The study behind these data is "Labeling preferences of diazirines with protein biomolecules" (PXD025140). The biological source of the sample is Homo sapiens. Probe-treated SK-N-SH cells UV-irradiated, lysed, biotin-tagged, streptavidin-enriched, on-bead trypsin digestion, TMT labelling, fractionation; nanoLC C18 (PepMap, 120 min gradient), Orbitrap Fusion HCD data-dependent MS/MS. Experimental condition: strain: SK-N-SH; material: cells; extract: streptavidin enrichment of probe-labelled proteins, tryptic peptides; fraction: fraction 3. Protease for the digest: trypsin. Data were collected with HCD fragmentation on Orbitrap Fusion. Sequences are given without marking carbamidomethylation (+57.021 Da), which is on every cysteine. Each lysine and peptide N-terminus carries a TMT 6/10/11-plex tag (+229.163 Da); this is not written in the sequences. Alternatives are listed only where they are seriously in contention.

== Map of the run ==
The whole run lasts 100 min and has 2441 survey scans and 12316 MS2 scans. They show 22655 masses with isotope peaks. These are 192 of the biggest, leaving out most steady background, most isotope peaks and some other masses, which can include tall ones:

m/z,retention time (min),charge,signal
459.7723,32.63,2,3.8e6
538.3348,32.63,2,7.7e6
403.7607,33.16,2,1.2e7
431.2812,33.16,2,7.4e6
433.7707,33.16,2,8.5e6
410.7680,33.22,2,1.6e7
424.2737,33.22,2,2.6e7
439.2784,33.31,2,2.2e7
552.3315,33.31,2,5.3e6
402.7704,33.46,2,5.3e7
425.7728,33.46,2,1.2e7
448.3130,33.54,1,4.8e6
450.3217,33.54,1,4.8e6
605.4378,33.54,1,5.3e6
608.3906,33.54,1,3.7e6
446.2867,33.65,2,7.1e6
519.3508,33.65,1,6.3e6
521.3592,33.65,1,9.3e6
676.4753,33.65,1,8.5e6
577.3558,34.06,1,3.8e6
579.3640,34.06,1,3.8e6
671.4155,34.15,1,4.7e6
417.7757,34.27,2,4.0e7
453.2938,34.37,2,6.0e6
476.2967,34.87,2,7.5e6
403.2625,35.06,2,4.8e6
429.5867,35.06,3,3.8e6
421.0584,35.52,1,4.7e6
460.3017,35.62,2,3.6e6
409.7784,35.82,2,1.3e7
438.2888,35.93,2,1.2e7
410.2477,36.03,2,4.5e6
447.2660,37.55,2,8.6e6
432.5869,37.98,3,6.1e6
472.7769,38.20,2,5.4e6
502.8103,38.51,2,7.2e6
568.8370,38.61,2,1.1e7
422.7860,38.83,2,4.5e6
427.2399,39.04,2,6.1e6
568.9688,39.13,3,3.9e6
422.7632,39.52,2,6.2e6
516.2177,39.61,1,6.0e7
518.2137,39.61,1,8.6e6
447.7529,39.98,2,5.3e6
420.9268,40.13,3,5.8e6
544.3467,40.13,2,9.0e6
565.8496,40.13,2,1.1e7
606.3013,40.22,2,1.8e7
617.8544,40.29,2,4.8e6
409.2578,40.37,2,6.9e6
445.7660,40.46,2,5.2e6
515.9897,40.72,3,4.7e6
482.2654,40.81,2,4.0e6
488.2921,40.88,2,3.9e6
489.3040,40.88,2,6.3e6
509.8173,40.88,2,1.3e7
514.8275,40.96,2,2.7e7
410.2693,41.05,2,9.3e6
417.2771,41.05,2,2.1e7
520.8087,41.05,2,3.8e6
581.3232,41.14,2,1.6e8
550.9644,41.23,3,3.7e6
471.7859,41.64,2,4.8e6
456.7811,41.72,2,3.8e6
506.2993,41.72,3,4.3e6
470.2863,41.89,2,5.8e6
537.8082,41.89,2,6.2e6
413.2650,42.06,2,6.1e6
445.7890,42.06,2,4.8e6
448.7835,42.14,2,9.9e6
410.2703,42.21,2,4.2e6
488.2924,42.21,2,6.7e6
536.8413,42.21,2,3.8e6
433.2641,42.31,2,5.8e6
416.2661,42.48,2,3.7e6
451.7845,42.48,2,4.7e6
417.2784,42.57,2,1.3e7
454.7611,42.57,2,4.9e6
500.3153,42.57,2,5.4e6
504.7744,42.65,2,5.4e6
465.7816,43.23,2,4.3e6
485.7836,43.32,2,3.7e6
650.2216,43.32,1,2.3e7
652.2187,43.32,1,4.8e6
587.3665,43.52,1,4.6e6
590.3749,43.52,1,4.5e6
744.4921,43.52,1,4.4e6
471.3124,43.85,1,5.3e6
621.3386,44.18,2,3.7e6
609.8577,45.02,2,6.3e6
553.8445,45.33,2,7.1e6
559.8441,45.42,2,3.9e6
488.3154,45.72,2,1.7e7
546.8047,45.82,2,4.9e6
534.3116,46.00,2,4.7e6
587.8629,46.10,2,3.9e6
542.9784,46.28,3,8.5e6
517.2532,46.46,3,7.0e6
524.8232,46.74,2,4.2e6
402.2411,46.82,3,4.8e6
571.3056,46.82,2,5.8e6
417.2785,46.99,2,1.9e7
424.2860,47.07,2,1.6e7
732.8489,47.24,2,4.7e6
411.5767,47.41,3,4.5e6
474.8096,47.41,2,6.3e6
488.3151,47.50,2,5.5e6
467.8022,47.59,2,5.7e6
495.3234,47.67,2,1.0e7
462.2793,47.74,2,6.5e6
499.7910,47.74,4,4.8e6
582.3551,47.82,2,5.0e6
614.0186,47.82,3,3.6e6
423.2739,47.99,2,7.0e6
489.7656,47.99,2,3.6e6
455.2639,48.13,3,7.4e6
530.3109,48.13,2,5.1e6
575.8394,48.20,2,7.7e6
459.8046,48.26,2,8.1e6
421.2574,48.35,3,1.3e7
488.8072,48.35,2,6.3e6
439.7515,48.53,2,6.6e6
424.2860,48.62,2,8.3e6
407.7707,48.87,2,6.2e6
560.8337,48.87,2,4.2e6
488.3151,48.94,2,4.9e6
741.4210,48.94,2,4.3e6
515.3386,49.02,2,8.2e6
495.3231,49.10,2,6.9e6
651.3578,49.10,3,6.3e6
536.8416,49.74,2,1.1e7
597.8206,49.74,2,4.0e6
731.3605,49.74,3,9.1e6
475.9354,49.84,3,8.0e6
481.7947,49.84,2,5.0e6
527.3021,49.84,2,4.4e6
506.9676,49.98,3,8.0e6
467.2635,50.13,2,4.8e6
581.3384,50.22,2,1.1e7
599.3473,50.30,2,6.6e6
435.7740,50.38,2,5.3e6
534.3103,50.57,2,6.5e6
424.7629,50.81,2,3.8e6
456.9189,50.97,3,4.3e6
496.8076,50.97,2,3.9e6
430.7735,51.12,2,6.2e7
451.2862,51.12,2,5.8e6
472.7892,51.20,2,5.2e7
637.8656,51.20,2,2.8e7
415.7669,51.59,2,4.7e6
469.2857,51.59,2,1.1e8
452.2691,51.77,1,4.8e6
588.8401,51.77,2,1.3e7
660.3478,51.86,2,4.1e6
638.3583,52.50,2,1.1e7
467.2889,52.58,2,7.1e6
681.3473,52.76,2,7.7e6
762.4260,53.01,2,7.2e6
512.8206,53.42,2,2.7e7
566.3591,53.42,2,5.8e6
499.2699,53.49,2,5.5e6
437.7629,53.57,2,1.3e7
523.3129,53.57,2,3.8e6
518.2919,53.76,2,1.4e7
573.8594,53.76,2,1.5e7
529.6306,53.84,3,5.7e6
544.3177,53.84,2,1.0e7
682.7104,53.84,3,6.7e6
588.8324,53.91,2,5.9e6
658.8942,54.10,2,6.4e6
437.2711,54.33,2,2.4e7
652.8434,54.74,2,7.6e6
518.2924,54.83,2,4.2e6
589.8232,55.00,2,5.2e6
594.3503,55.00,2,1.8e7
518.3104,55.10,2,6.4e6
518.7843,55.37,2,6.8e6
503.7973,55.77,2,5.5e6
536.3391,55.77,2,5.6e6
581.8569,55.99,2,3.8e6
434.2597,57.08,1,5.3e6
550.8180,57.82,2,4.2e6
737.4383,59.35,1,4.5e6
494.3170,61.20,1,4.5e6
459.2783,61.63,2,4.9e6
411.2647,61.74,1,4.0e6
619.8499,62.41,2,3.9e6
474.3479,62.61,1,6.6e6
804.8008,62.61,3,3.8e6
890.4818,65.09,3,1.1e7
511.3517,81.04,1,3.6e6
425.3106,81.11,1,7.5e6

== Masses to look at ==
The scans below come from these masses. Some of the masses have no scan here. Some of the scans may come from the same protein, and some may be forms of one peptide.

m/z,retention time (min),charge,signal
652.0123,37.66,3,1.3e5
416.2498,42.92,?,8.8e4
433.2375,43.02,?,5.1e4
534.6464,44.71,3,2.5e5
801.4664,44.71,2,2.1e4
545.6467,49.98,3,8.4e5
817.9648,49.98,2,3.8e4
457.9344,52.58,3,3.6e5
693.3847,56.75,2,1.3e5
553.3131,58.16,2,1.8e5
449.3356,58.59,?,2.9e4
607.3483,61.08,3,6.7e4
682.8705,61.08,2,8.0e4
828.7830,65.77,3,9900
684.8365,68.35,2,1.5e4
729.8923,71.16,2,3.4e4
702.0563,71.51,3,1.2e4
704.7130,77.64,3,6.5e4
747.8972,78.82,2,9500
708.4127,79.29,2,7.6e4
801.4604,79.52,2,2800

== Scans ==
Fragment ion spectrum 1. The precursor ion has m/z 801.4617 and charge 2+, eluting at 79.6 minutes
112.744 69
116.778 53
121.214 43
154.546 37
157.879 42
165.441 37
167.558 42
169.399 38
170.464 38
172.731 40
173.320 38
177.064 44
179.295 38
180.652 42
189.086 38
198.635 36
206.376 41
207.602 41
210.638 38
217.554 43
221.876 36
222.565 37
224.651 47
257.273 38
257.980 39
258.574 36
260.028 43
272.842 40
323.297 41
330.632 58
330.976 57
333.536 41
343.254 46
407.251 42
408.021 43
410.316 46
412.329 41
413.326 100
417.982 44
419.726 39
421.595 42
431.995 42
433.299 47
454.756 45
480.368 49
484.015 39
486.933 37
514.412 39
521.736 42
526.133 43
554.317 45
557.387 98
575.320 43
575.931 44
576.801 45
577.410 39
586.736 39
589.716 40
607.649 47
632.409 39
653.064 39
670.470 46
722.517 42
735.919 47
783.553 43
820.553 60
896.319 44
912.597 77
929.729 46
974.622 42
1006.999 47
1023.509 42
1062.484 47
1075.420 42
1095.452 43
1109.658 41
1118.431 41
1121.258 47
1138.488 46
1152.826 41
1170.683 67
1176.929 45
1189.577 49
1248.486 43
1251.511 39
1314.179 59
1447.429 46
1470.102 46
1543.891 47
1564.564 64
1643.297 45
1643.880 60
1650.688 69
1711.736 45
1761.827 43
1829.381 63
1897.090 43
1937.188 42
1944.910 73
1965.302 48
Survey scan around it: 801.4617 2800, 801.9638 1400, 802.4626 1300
Labelled peaks: b1 +I (343.254), b3 +IT (557.387), b4 +I (670.470), b5 +L (783.553), b6 +E (912.597), b8 +EE (1170.683)
ID: IITILEEEVQVS
Confidence: likely, 75%
Protein: Alpha-2-macroglobulin (A2M, Q7SIH1, Bos taurus), a common contaminant, if the peptide is right

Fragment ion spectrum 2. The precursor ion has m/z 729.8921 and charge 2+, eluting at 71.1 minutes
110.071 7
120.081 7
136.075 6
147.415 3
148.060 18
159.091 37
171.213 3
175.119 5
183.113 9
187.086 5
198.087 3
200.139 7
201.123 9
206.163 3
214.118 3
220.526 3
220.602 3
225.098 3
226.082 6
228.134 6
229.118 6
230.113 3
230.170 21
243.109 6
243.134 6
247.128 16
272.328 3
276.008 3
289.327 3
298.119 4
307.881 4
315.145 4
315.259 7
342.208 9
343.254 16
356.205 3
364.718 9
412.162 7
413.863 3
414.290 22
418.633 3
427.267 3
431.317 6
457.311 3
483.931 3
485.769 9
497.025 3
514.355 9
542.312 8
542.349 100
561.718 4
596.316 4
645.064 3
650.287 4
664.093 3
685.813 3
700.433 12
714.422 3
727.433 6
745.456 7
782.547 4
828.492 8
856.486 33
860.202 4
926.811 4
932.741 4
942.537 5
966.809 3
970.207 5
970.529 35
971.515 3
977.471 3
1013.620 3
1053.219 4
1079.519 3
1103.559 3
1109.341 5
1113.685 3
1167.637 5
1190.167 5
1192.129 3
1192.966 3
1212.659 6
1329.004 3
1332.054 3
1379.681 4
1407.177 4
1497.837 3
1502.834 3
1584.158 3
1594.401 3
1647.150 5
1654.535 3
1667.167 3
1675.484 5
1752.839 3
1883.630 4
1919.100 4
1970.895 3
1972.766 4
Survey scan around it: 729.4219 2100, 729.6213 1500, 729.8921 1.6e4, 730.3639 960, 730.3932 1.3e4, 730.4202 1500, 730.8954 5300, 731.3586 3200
Labelled peaks: y1 +E (148.060), y2 +V (247.128), b1 +I (343.254), b2 +A (414.290), b3 +Q (542.349), b5 +WQ (856.486), b6 +N (970.529), b8 +LE (1212.659), y2-H2O (229.118), a1 (315.259), a3 (514.355), a5 (828.492), a6 (942.537), internal NL-CO (200.139), internal NL (228.134), internal QN (243.109), internal LE (243.134), internal QW (315.145), imm(W) (159.091), cleaved tag (230.170)
ID: IAQWQNLEVE
Confidence: confident, 99%
Protein: Alpha-2-macroglobulin (A2M, Q7SIH1, Bos taurus), a common contaminant

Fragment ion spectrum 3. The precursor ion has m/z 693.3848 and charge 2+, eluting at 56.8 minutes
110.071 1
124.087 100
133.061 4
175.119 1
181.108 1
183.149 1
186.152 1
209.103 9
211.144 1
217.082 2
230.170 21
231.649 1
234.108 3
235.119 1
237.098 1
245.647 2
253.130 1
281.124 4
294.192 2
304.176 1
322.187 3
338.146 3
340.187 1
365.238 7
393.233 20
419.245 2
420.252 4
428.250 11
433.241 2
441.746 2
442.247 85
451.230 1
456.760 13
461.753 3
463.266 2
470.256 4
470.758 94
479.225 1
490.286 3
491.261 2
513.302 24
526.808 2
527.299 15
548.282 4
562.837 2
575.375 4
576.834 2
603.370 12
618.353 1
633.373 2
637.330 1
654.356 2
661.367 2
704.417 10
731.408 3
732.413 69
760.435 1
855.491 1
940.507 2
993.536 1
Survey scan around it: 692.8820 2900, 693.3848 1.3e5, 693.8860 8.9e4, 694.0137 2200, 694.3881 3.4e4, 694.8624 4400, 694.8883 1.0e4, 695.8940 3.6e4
Labelled peaks: y1 +N (133.061), y2 +T (234.108), y6 (654.356), y9 +PIE (993.536), b1 +Y (393.233), b2 +P (490.286), b3 +I (603.370), b4 +E (732.413), b8^2 (576.834), y2-NH3 (217.082), y6-NH3 (637.330), b9-H2O^2 (618.353), a1 (365.238), a3 (575.375), a4 (704.417), internal PIE (340.187), imm(H) (110.071), cleaved tag (230.170)
ID: YPIEHGIITN
Confidence: confident, 99%
Protein: Actin, alpha cardiac muscle 1 (ACTC1, P68032) (or a close relative)

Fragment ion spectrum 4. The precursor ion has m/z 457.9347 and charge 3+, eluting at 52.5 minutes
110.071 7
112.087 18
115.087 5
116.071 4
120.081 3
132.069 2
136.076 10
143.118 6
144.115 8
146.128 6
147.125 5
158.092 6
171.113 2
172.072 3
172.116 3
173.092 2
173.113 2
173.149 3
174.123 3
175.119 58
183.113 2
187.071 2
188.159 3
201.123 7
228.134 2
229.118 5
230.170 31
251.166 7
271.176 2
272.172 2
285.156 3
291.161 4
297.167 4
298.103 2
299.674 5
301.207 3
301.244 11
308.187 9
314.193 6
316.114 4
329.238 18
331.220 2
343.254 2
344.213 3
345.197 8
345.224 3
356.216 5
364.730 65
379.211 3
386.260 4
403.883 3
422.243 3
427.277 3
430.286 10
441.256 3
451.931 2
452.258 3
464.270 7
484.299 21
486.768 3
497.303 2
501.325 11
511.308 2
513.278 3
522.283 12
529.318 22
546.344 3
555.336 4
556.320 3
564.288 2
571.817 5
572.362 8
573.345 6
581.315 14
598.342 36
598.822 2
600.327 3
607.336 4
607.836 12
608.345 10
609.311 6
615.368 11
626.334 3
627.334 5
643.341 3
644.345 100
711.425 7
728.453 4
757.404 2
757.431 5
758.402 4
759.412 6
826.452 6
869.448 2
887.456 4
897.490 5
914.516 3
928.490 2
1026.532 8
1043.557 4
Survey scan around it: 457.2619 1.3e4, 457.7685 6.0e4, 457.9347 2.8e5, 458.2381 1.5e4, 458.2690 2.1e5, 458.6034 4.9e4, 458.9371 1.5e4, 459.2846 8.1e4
Labelled peaks: y1 +R (175.119), y2 +R (331.220), y4 +GL (501.325), y4^2 (251.166), y5 +N (615.368), y5^2 (308.187), y6 +I (728.453), y6^2 (364.730), y7^2 +D (422.243), y8 +A (914.516), y9 +E (1043.557), y9^2 (522.283), b1 +V (329.238), b3 +EA (529.318), b4 +D (644.345), b5 +I (757.431), b7 +NG (928.490), y1-NH3 (158.092), y2-NH3 (314.193), y3-NH3 (427.277), y4-NH3 (484.299), y5-NH3 (598.342), y5-NH3^2 (299.674), y6-NH3 (711.425), y6-NH3^2 (356.216), y7-NH3 (826.452), y8-NH3 (897.490), y9-NH3 (1026.532), y9-H2O^2 (513.278), b3-H2O (511.308), b4-H2O (626.334), a1 (301.244), a2 (430.286), prec-H2O^3 (451.931), prec-NH3^3 (452.258), internal GL-CO (143.118), internal GL (171.113), internal NG (172.072), internal AD (187.071), internal DI-CO (201.123), internal IN (228.134), internal DI (229.118), internal ING (285.156), internal EAD-H2O (298.103), internal EAD (316.114), internal NGLR (441.256), imm(R-NH3) (112.087), cleaved tag (230.170)
ID: VEADINGLRR
Confidence: confident, 99%
Protein: Keratin, type I cytoskeletal 10 (KRT10, P13645) (or a close relative), a common contaminant

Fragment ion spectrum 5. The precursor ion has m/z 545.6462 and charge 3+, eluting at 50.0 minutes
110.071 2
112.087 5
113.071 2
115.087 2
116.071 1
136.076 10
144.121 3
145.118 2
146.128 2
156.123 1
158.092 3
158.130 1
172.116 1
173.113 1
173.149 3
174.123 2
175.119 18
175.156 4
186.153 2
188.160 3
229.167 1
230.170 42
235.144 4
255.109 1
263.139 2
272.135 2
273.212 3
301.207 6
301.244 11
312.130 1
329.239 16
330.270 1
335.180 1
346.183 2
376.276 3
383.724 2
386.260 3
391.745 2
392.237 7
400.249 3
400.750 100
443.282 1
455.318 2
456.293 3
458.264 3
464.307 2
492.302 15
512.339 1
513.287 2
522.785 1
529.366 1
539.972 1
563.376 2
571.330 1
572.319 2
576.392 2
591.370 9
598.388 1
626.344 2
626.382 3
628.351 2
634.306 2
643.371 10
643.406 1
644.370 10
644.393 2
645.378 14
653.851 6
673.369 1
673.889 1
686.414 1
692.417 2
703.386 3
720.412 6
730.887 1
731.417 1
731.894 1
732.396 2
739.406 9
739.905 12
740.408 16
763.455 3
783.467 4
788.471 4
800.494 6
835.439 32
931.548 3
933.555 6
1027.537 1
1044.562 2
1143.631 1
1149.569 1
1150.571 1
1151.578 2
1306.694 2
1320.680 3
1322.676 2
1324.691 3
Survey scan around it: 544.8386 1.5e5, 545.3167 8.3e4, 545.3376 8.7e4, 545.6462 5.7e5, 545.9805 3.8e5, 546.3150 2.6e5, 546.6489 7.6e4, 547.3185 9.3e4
Labelled peaks: y1 +R (175.119), y3 +GN (346.183), y5 +PK (800.494), y5^2 (400.750), y6^2 +D (458.264), y7 +E (1044.562), y7^2 (522.785), y8 +V (1143.631), y8^2 (572.319), y9 +Y (1306.694), y9^2 (653.851), b1 +V (329.239), b2 +Y (492.302), b3 +V (591.370), b4 +E (720.412), b5 +D (835.439), b7^2 +PK (645.378), b8^2 +G (673.889), y1-NH3 (158.092), y2-NH3 (272.135), y4-NH3 (686.414), y5-NH3 (783.467), y5-NH3^2 (392.237), y7-NH3 (1027.537), a1 (301.244), a2 (464.307), a3 (563.376), a4 (692.417), prec-NH3^3 (539.972), internal YV-CO (235.144), internal YV (263.139), internal PK (455.318), internal PKG (512.339), internal PKGN (626.382), imm(R-NH3) (112.087), imm(Y) (136.076), cleaved tag (230.170)
ID: VYVEDPKGNR
Confidence: confident, 99%
Protein: Alpha-2-macroglobulin (A2M, Q7SIH1, Bos taurus), a common contaminant

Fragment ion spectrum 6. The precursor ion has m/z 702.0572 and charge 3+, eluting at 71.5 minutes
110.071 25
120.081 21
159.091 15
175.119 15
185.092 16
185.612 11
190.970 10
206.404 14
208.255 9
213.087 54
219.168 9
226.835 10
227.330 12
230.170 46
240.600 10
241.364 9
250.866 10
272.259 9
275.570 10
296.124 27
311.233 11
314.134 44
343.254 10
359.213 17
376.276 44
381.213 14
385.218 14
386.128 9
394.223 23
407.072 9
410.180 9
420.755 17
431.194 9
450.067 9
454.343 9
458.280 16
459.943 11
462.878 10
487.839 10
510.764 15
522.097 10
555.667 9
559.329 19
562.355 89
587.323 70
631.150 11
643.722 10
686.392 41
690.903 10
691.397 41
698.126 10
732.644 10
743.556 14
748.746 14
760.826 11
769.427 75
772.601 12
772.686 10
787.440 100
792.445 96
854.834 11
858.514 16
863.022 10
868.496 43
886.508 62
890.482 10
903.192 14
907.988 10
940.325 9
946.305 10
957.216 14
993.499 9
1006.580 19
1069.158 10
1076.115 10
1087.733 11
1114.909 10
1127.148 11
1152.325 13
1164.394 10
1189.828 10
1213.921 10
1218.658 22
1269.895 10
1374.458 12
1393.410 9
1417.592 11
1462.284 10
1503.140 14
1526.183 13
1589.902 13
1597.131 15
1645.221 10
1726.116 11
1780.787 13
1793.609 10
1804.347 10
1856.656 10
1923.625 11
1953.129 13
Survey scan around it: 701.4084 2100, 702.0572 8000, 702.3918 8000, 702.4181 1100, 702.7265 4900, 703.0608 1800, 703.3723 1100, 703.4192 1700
Labelled peaks: y1 +K (376.276), y2 +W (562.355), y3 +E (691.397), y4 +T (792.445), y6 +TI (1006.580), y8 +PD (1218.658), b1 +E (359.213), b2 +V (458.280), b3 +E (587.323), b4 +V (686.392), b5 +T (787.440), b6 +V (886.508), b5-H2O (769.427), b6-H2O (868.496), a3 (559.329), a6 (858.514), internal PD-CO (185.092), internal PD (213.087), internal PDT-H2O (296.124), internal PDT (314.134), imm(W) (159.091), cleaved tag (230.170)
ID: EVEVTVPDTITEWK
Confidence: confident, 99%
Protein: Alpha-2-macroglobulin (A2M, Q7SIH1, Bos taurus), a common contaminant

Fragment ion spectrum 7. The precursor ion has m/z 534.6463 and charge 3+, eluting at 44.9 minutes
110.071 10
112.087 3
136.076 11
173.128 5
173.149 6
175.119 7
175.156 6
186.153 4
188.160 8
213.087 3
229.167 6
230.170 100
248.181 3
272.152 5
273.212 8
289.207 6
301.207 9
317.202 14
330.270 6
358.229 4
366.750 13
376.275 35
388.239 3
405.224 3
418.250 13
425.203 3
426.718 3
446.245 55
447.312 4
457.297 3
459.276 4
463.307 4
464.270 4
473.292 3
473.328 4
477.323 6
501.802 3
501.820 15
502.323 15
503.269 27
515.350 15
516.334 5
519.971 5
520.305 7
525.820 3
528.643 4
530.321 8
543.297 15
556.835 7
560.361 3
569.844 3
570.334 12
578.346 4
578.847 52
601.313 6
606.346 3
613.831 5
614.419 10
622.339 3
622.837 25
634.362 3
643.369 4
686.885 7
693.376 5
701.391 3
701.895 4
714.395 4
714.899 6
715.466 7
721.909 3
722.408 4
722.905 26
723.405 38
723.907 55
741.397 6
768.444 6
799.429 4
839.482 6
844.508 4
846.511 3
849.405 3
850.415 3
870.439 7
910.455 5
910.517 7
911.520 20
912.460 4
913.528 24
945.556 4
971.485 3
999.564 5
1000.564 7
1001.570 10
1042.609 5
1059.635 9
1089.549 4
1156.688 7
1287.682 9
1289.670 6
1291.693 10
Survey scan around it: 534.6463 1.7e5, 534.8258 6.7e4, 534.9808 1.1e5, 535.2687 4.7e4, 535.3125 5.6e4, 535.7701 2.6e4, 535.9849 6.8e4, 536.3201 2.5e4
Labelled peaks: y1 +K (376.275), y4^2 +TVR (366.750), y7 +PTE (1059.635), y7^2 (530.321), y8 +P (1156.688), y8^2 (578.847), y9^2 +E (643.369), b1 +S (317.202), b2 +E (446.245), b3 +P (543.297), b5 +PT (741.397), b6 +E (870.439), b7 +T (971.485), b9^2 +VR (613.831), y2-NH3 (515.350), y3-NH3 (614.419), y4-NH3 (715.466), y5-NH3 (844.508), y6-NH3 (945.556), y7-NH3 (1042.609), y8-H2O^2 (569.844), y8-NH3^2 (570.334), y9-H2O^2 (634.362), b4-H2O (622.339), a1 (289.207), a2 (418.250), prec-H2O^3 (528.643), internal EPPT (425.203), imm(R-NH3) (112.087), cleaved tag (230.170)
ID: SEPPTETVRK
Confidence: confident, 99%
Protein: Alpha-2-macroglobulin (A2M, Q7SIH1, Bos taurus), a common contaminant

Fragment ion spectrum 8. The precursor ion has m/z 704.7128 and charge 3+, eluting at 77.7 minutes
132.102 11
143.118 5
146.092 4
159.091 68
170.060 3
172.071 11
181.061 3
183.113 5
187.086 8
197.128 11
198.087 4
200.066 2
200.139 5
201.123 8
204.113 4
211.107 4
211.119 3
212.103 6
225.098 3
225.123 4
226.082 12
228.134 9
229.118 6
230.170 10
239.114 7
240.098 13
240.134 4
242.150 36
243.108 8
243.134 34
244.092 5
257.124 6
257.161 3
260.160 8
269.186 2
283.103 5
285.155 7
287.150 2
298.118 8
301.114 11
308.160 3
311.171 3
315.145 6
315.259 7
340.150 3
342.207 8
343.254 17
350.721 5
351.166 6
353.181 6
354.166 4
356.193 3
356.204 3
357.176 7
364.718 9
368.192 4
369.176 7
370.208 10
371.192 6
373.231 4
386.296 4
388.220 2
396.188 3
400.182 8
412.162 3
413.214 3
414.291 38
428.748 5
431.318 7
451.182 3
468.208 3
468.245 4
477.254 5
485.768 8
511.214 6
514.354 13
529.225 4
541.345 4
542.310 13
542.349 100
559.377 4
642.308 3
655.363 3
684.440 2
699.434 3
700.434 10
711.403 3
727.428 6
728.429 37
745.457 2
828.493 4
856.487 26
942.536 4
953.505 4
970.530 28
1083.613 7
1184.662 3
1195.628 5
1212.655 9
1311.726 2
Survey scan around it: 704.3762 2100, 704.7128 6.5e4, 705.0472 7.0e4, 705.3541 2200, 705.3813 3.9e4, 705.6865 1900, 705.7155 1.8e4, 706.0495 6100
Against scan 2, this peptide measures about 653.35 Da heavier. Recurring here: that scan's b1, b2, b3, b5, b6 and b8.
Labelled peaks: y1 +L (132.102), y2 +Q (260.160), y3 +Q (388.220), b1 +I (343.254), b2 +A (414.291), b3 +Q (542.349), b4 +W (728.429), b5 +Q (856.487), b6 +N (970.530), b7 +L (1083.613), b8 +E (1212.655), b9 +V (1311.726), y2-H2O (242.150), y2-NH3 (243.134), y3-H2O (370.208), y3-NH3 (371.192), b4-NH3 (711.403), b6-NH3 (953.505), b8-NH3 (1195.628), a1 (315.259), a2 (386.296), a3 (514.354), a4 (700.434), a5 (828.493), a6 (942.536), a8 (1184.662), internal NG (172.071), internal NL-CO (200.139), internal EV-CO (201.123), internal EV-H2O (211.107), internal EN-H2O (226.082), internal NL (228.134), internal EV (229.118), internal QN (243.108), internal EN (244.092), internal QQ (257.124), internal ENG-H2O (283.103), internal NGL (285.155), internal QW-CO (287.150), internal ENG (301.114), internal QW (315.145), internal LEV (342.207), internal QNL (356.193), internal NLE (357.176), internal VENG (400.182), internal NGLQ (413.214), imm(W) (159.091), cleaved tag (230.170)
ID: IAQWQNLEVENGLQQL
Confidence: confident, 99%
Protein: Alpha-2-macroglobulin (A2M, Q7SIH1, Bos taurus), a common contaminant

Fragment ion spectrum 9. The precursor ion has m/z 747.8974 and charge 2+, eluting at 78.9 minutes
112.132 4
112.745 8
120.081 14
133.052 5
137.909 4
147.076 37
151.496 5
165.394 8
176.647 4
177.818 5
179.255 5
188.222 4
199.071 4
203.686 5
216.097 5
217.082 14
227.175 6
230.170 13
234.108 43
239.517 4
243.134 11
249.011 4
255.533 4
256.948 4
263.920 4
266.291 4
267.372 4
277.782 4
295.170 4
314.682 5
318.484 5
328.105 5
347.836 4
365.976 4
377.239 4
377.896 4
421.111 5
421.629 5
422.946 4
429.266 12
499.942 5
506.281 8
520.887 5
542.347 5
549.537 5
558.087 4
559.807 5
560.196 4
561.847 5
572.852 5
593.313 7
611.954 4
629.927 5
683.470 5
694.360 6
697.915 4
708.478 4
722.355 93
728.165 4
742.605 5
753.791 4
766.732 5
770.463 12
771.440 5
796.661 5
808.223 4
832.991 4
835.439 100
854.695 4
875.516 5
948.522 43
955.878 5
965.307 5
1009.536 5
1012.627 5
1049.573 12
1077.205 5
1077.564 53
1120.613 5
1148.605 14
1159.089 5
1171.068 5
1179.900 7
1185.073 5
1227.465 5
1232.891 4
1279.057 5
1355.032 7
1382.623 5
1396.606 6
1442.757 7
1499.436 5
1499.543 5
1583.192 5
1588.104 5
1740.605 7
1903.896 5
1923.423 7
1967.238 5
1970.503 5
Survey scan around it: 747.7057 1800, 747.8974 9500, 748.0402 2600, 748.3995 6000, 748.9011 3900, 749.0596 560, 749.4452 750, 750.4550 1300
Labelled peaks: y1 +Q (147.076), y2 +S (234.108), b1 +F (377.239), b2 +E (506.281), b3 +S (593.313), b4 +E (722.355), b5 +I (835.439), b6 +L (948.522), b7 +E (1077.564), b8 +A (1148.605), y2-H2O (216.097), y2-NH3 (217.082), a4 (694.360), a7 (1049.573), a8 (1120.613), internal IL (227.175), internal EI (243.134), imm(F) (120.081), cleaved tag (230.170)
ID: FESEILEAISQ
Confidence: confident, 99%
Protein: ATP-dependent RNA helicase A (DHX9, Q08211)

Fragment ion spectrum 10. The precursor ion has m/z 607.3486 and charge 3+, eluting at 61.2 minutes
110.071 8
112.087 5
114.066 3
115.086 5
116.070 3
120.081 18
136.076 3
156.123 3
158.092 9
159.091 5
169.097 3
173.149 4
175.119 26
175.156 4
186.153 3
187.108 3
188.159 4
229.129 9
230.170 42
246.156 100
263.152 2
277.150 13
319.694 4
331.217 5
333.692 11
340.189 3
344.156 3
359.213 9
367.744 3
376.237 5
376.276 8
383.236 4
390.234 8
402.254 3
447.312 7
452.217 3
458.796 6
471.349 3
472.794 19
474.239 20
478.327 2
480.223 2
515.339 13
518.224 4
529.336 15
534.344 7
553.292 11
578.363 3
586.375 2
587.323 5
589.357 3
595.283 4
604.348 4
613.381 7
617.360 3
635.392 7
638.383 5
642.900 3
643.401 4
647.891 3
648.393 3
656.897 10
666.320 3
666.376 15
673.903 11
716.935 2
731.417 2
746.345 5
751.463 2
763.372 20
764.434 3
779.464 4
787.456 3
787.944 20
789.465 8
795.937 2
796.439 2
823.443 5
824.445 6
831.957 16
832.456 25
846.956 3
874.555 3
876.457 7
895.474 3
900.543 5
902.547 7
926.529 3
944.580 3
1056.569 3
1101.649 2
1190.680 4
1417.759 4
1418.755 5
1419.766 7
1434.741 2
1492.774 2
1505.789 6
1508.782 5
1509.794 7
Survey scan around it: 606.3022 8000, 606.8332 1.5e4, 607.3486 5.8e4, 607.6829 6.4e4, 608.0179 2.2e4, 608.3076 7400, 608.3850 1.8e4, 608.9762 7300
Labelled peaks: y1 +R (175.119), y2 +A (246.156), y5 +SFD (595.283), y6 +A (666.320), y7 +P (763.372), y8 +L (876.457), y9^2 +K (617.360), y10^2 +L (673.903), y11^2 +D (731.417), b1 +E (359.213), b2 +D (474.239), b3 +L (587.323), b4 +K (944.580), b4^2 (472.794), b5^2 +L (529.336), b7^2 +PA (613.381), b8^2 +S (656.897), b10^2 +FD (787.944), y1-NH3 (158.092), y2-NH3 (229.129), y3-NH3 (344.156), y7-NH3 (746.345), b8-H2O^2 (647.891), a1 (331.217), internal PA (169.097), internal LK (471.349), internal PASFD (518.224), internal DLK (586.375), imm(R-NH3) (112.087), imm(F) (120.081), cleaved tag (230.170), b8-H2O^2 M+1 (648.393)
ID: EDLKLPASFDAR
Confidence: confident, 99%
Protein: Cathepsin B (CTSB, P07858)

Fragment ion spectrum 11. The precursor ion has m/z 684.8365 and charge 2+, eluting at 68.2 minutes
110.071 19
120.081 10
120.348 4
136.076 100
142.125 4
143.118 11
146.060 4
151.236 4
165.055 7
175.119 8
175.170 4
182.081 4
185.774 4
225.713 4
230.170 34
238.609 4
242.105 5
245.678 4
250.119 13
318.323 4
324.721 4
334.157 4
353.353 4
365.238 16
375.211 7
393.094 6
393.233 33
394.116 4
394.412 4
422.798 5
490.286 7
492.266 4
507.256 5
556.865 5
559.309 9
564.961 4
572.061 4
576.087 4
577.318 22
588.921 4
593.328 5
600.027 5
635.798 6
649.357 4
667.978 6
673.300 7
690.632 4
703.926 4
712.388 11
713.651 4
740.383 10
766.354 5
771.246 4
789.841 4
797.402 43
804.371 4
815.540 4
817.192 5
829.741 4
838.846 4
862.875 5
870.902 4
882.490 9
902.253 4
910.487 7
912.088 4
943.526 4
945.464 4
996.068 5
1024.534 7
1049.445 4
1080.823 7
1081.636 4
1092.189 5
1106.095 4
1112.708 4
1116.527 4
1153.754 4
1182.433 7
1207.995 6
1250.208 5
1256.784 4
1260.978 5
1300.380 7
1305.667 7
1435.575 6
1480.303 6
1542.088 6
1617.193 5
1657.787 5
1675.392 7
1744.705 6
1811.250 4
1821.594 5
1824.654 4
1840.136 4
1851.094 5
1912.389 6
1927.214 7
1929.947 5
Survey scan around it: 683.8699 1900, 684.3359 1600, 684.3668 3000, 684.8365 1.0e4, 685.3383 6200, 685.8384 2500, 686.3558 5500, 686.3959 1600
Labelled peaks: y1 +Y (182.081), b1 +Y (393.233), b2 +P (490.286), b3 +S (577.318), b4 +Y (740.383), b5 +G (797.402), b6 +L (910.487), b7 +N (1024.534), b3-H2O (559.309), a1 (365.238), a4 (712.388), a6 (882.490), imm(Y) (136.076), cleaved tag (230.170)
ID: YPSYGLNYY
Confidence: confident, 99%
Protein: Kappa-casein (CSN3, P02668, Bos taurus), a common contaminant

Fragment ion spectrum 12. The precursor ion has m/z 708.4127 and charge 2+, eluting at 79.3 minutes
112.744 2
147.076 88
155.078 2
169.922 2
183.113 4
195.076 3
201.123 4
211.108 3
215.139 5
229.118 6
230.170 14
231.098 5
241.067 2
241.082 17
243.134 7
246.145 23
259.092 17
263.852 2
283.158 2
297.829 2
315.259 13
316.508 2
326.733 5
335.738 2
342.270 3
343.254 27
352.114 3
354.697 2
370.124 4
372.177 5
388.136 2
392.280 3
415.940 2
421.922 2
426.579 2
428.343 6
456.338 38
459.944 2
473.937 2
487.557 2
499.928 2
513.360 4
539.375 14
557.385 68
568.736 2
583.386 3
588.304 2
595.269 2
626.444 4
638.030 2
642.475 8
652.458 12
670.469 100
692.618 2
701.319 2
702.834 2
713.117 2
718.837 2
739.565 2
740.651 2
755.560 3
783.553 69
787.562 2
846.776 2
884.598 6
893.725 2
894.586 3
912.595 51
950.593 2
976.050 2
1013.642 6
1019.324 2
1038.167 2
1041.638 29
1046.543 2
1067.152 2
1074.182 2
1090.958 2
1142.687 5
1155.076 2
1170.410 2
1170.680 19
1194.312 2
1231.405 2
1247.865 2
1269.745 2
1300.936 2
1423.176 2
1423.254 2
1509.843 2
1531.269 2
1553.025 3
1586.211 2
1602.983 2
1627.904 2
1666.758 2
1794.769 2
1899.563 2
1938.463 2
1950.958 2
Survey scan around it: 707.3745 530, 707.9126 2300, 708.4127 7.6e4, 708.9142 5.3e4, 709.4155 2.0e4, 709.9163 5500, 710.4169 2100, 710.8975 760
Labelled peaks: y1 +Q (147.076), y2 +V (246.145), b1 +I (343.254), b2 +I (456.338), b3 +T (557.385), b4 +I (670.469), b5 +L (783.553), b6 +E (912.595), b7 +E (1041.638), b8 +E (1170.680), b9 +V (1269.745), y2-NH3 (229.118), b3-H2O (539.375), b4-H2O (652.458), b6-H2O (894.586), a1 (315.259), a2 (428.343), a4 (642.475), a5 (755.560), a6 (884.598), a7 (1013.642), a8 (1142.687), internal IT (215.139), internal EE-CO (231.098), internal EE-H2O (241.082), internal LE (243.134), internal EE (259.092), internal EEE-H2O (370.124), internal LEE (372.177), internal EEE (388.136), cleaved tag (230.170)
ID: IITILEEEVQ
Confidence: confident, 99%
Protein: Alpha-2-macroglobulin (A2M, Q7SIH1, Bos taurus), a common contaminant

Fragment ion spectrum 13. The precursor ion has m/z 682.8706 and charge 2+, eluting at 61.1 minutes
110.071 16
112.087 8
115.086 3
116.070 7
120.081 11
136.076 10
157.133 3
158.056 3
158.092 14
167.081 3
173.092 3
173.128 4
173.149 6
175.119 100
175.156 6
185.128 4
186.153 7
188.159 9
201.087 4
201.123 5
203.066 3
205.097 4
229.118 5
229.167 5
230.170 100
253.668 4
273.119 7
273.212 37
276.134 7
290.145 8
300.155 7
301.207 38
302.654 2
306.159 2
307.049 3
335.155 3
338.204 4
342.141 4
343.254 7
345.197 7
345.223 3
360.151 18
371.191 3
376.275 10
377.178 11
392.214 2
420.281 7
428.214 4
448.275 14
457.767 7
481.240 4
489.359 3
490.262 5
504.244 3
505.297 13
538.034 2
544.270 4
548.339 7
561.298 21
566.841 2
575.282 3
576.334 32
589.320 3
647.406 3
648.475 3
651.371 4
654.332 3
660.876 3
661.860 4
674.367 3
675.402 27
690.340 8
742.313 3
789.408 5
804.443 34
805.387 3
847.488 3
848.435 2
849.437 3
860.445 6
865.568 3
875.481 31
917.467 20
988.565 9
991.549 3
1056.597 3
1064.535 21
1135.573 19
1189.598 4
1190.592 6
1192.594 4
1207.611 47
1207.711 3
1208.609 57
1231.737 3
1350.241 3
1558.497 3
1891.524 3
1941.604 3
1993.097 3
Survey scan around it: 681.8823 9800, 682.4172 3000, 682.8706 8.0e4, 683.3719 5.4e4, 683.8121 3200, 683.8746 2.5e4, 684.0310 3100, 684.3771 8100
Labelled peaks: y1 +R (175.119), y2 +D (290.145), y3 +S (377.178), y4 +I (490.262), y5 +A (561.298), y6 +E (690.340), y7 +V (789.408), y8 +A (860.445), y9 +G (917.467), y10 +F (1064.535), b1 +A (301.207), b2 +F (448.275), b3 +G (505.297), b4 +A (576.334), b5 +V (675.402), b6 +E (804.443), b7 +A (875.481), b8 +I (988.565), y1-NH3 (158.092), y2-NH3 (273.119), y3-NH3 (360.151), y5-NH3 (544.270), a1 (273.212), a2 (420.281), a4 (548.339), a5 (647.406), a7 (847.488), internal AI-CO (157.133), internal EA-CO (173.092), internal IS-CO (173.128), internal AI (185.128), internal EA (201.087), internal IS (201.123), internal SD (203.066), internal FG (205.097), internal VE (229.118), internal FGA (276.134), internal AVE (300.155), internal AVEA (371.191), imm(R-NH3) (112.087), imm(F) (120.081), cleaved tag (230.170)
ID: AFGAVEAISDR
Confidence: confident, 99%
Protein: Cathepsin B (CTSB, P07858)

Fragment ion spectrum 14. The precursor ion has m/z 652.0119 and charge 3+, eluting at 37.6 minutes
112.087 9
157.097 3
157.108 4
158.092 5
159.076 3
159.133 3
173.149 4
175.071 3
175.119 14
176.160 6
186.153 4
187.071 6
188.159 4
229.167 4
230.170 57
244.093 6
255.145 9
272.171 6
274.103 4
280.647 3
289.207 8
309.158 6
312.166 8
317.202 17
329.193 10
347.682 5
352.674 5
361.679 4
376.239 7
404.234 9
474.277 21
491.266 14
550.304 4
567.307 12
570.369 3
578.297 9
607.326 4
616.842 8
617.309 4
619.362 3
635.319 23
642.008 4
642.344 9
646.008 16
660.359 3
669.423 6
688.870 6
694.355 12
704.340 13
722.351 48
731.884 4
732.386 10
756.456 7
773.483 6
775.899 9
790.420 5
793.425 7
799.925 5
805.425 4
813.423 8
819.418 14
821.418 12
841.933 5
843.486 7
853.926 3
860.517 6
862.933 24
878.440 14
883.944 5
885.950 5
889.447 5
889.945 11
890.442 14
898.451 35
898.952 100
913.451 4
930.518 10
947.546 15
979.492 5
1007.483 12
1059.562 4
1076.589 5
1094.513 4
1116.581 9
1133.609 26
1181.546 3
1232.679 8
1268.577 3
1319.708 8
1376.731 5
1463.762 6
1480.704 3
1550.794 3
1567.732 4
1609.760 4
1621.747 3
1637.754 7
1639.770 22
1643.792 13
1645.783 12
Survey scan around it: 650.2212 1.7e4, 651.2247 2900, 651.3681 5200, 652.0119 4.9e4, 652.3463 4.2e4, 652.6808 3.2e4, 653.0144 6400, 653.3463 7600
Labelled peaks: y1 +R (175.119), y2 +P (272.171), y3 +G (329.193), y5 +SK (773.483), y6 +S (860.517), y7 +S (947.546), y7^2 (474.277), y8 +E (1076.589), y9 +G (1133.609), y9^2 (567.307), y10 +V (1232.679), y10^2 (616.842), y11 +S (1319.708), y11^2 (660.359), y12 +G (1376.731), y12^2 (688.870), y13 +S (1463.762), y13^2 (732.386), y14 +S (1550.794), y14^2 (775.899), y15^2 +S (819.418), b1 +S (317.202), b2 +S (404.234), b3 +S (491.266), b4 +S (578.297), b5 +G (635.319), b6 +S (722.351), b7 +V (821.418), b8 +G (878.440), b9 +E (1007.483), b10 +S (1094.513), b11 +S (1181.546), b12 +S (1268.577), b13^2 +K (813.423), b14^2 +G (841.933), y1-H2O (157.108), y1-NH3 (158.092), y2-NH3 (255.145), y3-NH3 (312.166), y4-NH3 (669.423), y5-NH3 (756.456), y6-NH3 (843.486), y7-NH3 (930.518), y8-NH3 (1059.562), y9-NH3 (1116.581), b5-H2O (617.309), b6-H2O (704.340), a1 (289.207), a2 (376.239), a4 (550.304), a5 (607.326), a6 (694.355), a7 (793.425), a9 (979.492), prec-H2O^3 (646.008), internal VG (157.097), internal GE-CO (159.076), internal SS (175.071), internal GE (187.071), internal GES (274.103), internal SSSK (619.362), imm(R-NH3) (112.087), cleaved tag (230.170)
ID: SSSSGSVGESSSKGPR
Confidence: confident, 99%
Protein: Keratin, type I cytoskeletal 10 (KRT10, P13645) (or a close relative), a common contaminant

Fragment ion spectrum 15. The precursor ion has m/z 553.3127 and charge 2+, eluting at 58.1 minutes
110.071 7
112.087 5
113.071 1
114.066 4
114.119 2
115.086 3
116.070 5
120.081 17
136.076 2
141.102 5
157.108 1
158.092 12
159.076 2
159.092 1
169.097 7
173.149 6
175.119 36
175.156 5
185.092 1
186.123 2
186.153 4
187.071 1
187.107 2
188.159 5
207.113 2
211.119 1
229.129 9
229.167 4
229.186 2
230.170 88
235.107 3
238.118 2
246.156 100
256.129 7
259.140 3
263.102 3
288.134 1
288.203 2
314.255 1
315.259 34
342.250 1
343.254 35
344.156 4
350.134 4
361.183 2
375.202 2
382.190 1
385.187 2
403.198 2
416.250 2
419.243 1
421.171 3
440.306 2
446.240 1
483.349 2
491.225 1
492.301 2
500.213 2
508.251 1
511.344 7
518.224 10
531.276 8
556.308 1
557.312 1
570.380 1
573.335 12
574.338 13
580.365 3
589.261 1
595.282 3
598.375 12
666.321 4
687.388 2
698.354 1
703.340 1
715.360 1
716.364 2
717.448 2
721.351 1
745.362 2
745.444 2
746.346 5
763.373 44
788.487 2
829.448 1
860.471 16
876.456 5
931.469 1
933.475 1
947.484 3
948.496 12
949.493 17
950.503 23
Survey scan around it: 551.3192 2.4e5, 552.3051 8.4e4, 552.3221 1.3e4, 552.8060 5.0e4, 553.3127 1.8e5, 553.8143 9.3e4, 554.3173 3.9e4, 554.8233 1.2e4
Relative to scan 10, this peptide measures about 714.41 Da lighter. Recurring here: that scan's y1, y2, y5, y6 and y7.
Labelled peaks: y1 +R (175.119), y2 +A (246.156), y3 +D (361.183), y4 +F (508.251), y5 +S (595.282), y6 +A (666.321), y7 +P (763.373), y7^2 (382.190), b1 +L (343.254), b2 +P (440.306), b3 +A (511.344), b4 +S (598.375), b5 +F (745.444), b6 +D (860.471), y1-H2O (157.108), y1-NH3 (158.092), y2-NH3 (229.129), y3-NH3 (344.156), y4-NH3 (491.225), y7-H2O (745.362), y7-NH3 (746.346), b4-H2O (580.365), a1 (315.259), a3 (483.349), a4 (570.380), a5 (717.448), internal PA-CO (141.102), internal AS (159.076), internal PA (169.097), internal DA (187.071), internal SF-CO (207.113), internal SF (235.107), internal PAS-H2O (238.118), internal PAS (256.129), internal FD (263.102), internal SFD (350.134), internal PASF (403.198), internal ASFD (421.171), internal PASFD (518.224), internal PASFDA (589.261), imm(R-NH3) (112.087), imm(F) (120.081), cleaved tag (230.170)
ID: LPASFDAR
Confidence: confident, 99%
Protein: Cathepsin B (CTSB, P07858)

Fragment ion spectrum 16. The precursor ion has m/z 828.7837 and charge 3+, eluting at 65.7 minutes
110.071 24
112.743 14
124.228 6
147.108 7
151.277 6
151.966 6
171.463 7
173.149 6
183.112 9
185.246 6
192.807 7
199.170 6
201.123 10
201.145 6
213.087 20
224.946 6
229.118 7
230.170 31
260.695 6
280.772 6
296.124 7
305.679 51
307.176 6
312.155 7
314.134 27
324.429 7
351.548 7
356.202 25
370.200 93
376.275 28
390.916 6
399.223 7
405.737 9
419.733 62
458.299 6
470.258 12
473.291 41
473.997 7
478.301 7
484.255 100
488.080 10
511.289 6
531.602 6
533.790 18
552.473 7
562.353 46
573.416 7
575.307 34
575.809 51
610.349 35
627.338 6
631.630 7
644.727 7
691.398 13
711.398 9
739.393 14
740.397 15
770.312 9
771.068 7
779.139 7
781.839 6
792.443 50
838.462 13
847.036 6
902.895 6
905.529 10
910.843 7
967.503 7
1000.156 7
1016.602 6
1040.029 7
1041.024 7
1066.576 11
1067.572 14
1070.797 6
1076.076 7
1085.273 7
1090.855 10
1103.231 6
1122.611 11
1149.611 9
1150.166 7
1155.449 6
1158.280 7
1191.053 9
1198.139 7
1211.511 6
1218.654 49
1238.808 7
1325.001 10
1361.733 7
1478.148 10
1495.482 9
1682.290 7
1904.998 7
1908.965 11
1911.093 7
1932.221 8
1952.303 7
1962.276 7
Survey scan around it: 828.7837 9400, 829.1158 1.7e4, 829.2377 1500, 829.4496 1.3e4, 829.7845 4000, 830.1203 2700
Relative to scan 6, the neutral mass is about 380.18 Da heavier. Shared peaks include that scan's y1, y2, y3, y4 and y8. Shifted by that mass: that scan's b1 to 739.393 (b5 here), b2 to 838.462 (b6 here), b3 to 967.503 (b7 here), b4 to 1066.576 (b8 here).
Labelled peaks: y1 +K (376.275), y2 +W (562.353), y3 +E (691.398), y4 +T (792.443), y5 +I (905.529), y8 +PDT (1218.654), b3 +SGV (473.291), b4 +H (610.349), b4^2 (305.679), b5 +E (739.393), b5^2 (370.200), b6 +V (838.462), b6^2 (419.733), b7 +E (967.503), b7^2 (484.255), b8 +V (1066.576), b8^2 (533.790), b9-H2O (1149.611), b9-H2O^2 (575.307), a5 (711.398), internal VT-H2O (183.112), internal VT (201.123), internal PD (213.087), internal EV (229.118), internal PDT-H2O (296.124), internal VPD (312.155), internal PDT (314.134), imm(H) (110.071), cleaved tag (230.170), b8 M+1 (1067.572)
ID: SGVHEVEVTVPDTITEWK
Confidence: confident, 99%
Protein: Alpha-2-macroglobulin (A2M, Q7SIH1, Bos taurus), a common contaminant

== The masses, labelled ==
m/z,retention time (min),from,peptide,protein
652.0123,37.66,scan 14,SSSSGSVGESSSKGPR,"KRT10 (or a close relative), a contaminant"
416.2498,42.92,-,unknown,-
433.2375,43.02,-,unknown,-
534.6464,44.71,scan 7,SEPPTETVRK,"A2M of Bos taurus, a contaminant"
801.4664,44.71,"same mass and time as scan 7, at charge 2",SEPPTETVRK,"A2M of Bos taurus, a contaminant"
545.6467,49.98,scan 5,VYVEDPKGNR,"A2M of Bos taurus, a contaminant"
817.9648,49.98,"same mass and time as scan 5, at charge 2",VYVEDPKGNR,"A2M of Bos taurus, a contaminant"
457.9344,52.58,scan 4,VEADINGLRR,"KRT10 (or a close relative), a contaminant"
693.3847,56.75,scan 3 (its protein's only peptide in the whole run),YPIEHGIITN,ACTC1 (or a close relative) (rests on one peptide)
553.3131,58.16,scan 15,LPASFDAR,CTSB
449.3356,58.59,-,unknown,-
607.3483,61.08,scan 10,EDLKLPASFDAR,CTSB
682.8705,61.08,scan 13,AFGAVEAISDR,CTSB
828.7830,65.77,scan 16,SGVHEVEVTVPDTITEWK,"A2M of Bos taurus, a contaminant"
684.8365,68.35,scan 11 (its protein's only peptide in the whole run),YPSYGLNYY,"CSN3 of Bos taurus, a contaminant (rests on one peptide)"
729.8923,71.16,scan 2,IAQWQNLEVE,"A2M of Bos taurus, a contaminant"
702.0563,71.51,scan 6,EVEVTVPDTITEWK,"A2M of Bos taurus, a contaminant"
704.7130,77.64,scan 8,IAQWQNLEVENGLQQL,"A2M of Bos taurus, a contaminant"
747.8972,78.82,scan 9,FESEILEAISQ,DHX9
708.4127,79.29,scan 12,IITILEEEVQ,"A2M of Bos taurus, a contaminant"
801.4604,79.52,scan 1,IITILEEEVQVS (uncertain),"A2M of Bos taurus, a contaminant, if the peptide is right"

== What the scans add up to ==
- Scans 2, 5, 6, 7, 8, 12 and 16: 7 peptides of Alpha-2-macroglobulin (A2M, Q7SIH1, Bos taurus), a common contaminant. These scans cover residues 165-190, 238-247, 726-735 and 751-768 of its 1510 residues. Scan 1 may belong here too.
- Scans 4 and 14: 2 peptides of Keratin, type I cytoskeletal 10 (KRT10, P13645), a common contaminant. These scans cover residues 248-257 and 568-583 of its 584 residues. 1 of the peptides could also come from a close relative.
- Scans 10, 13 and 15: 3 peptides of Cathepsin B (CTSB, P07858). These scans cover residues 76-87 and 110-120 of its 339 residues.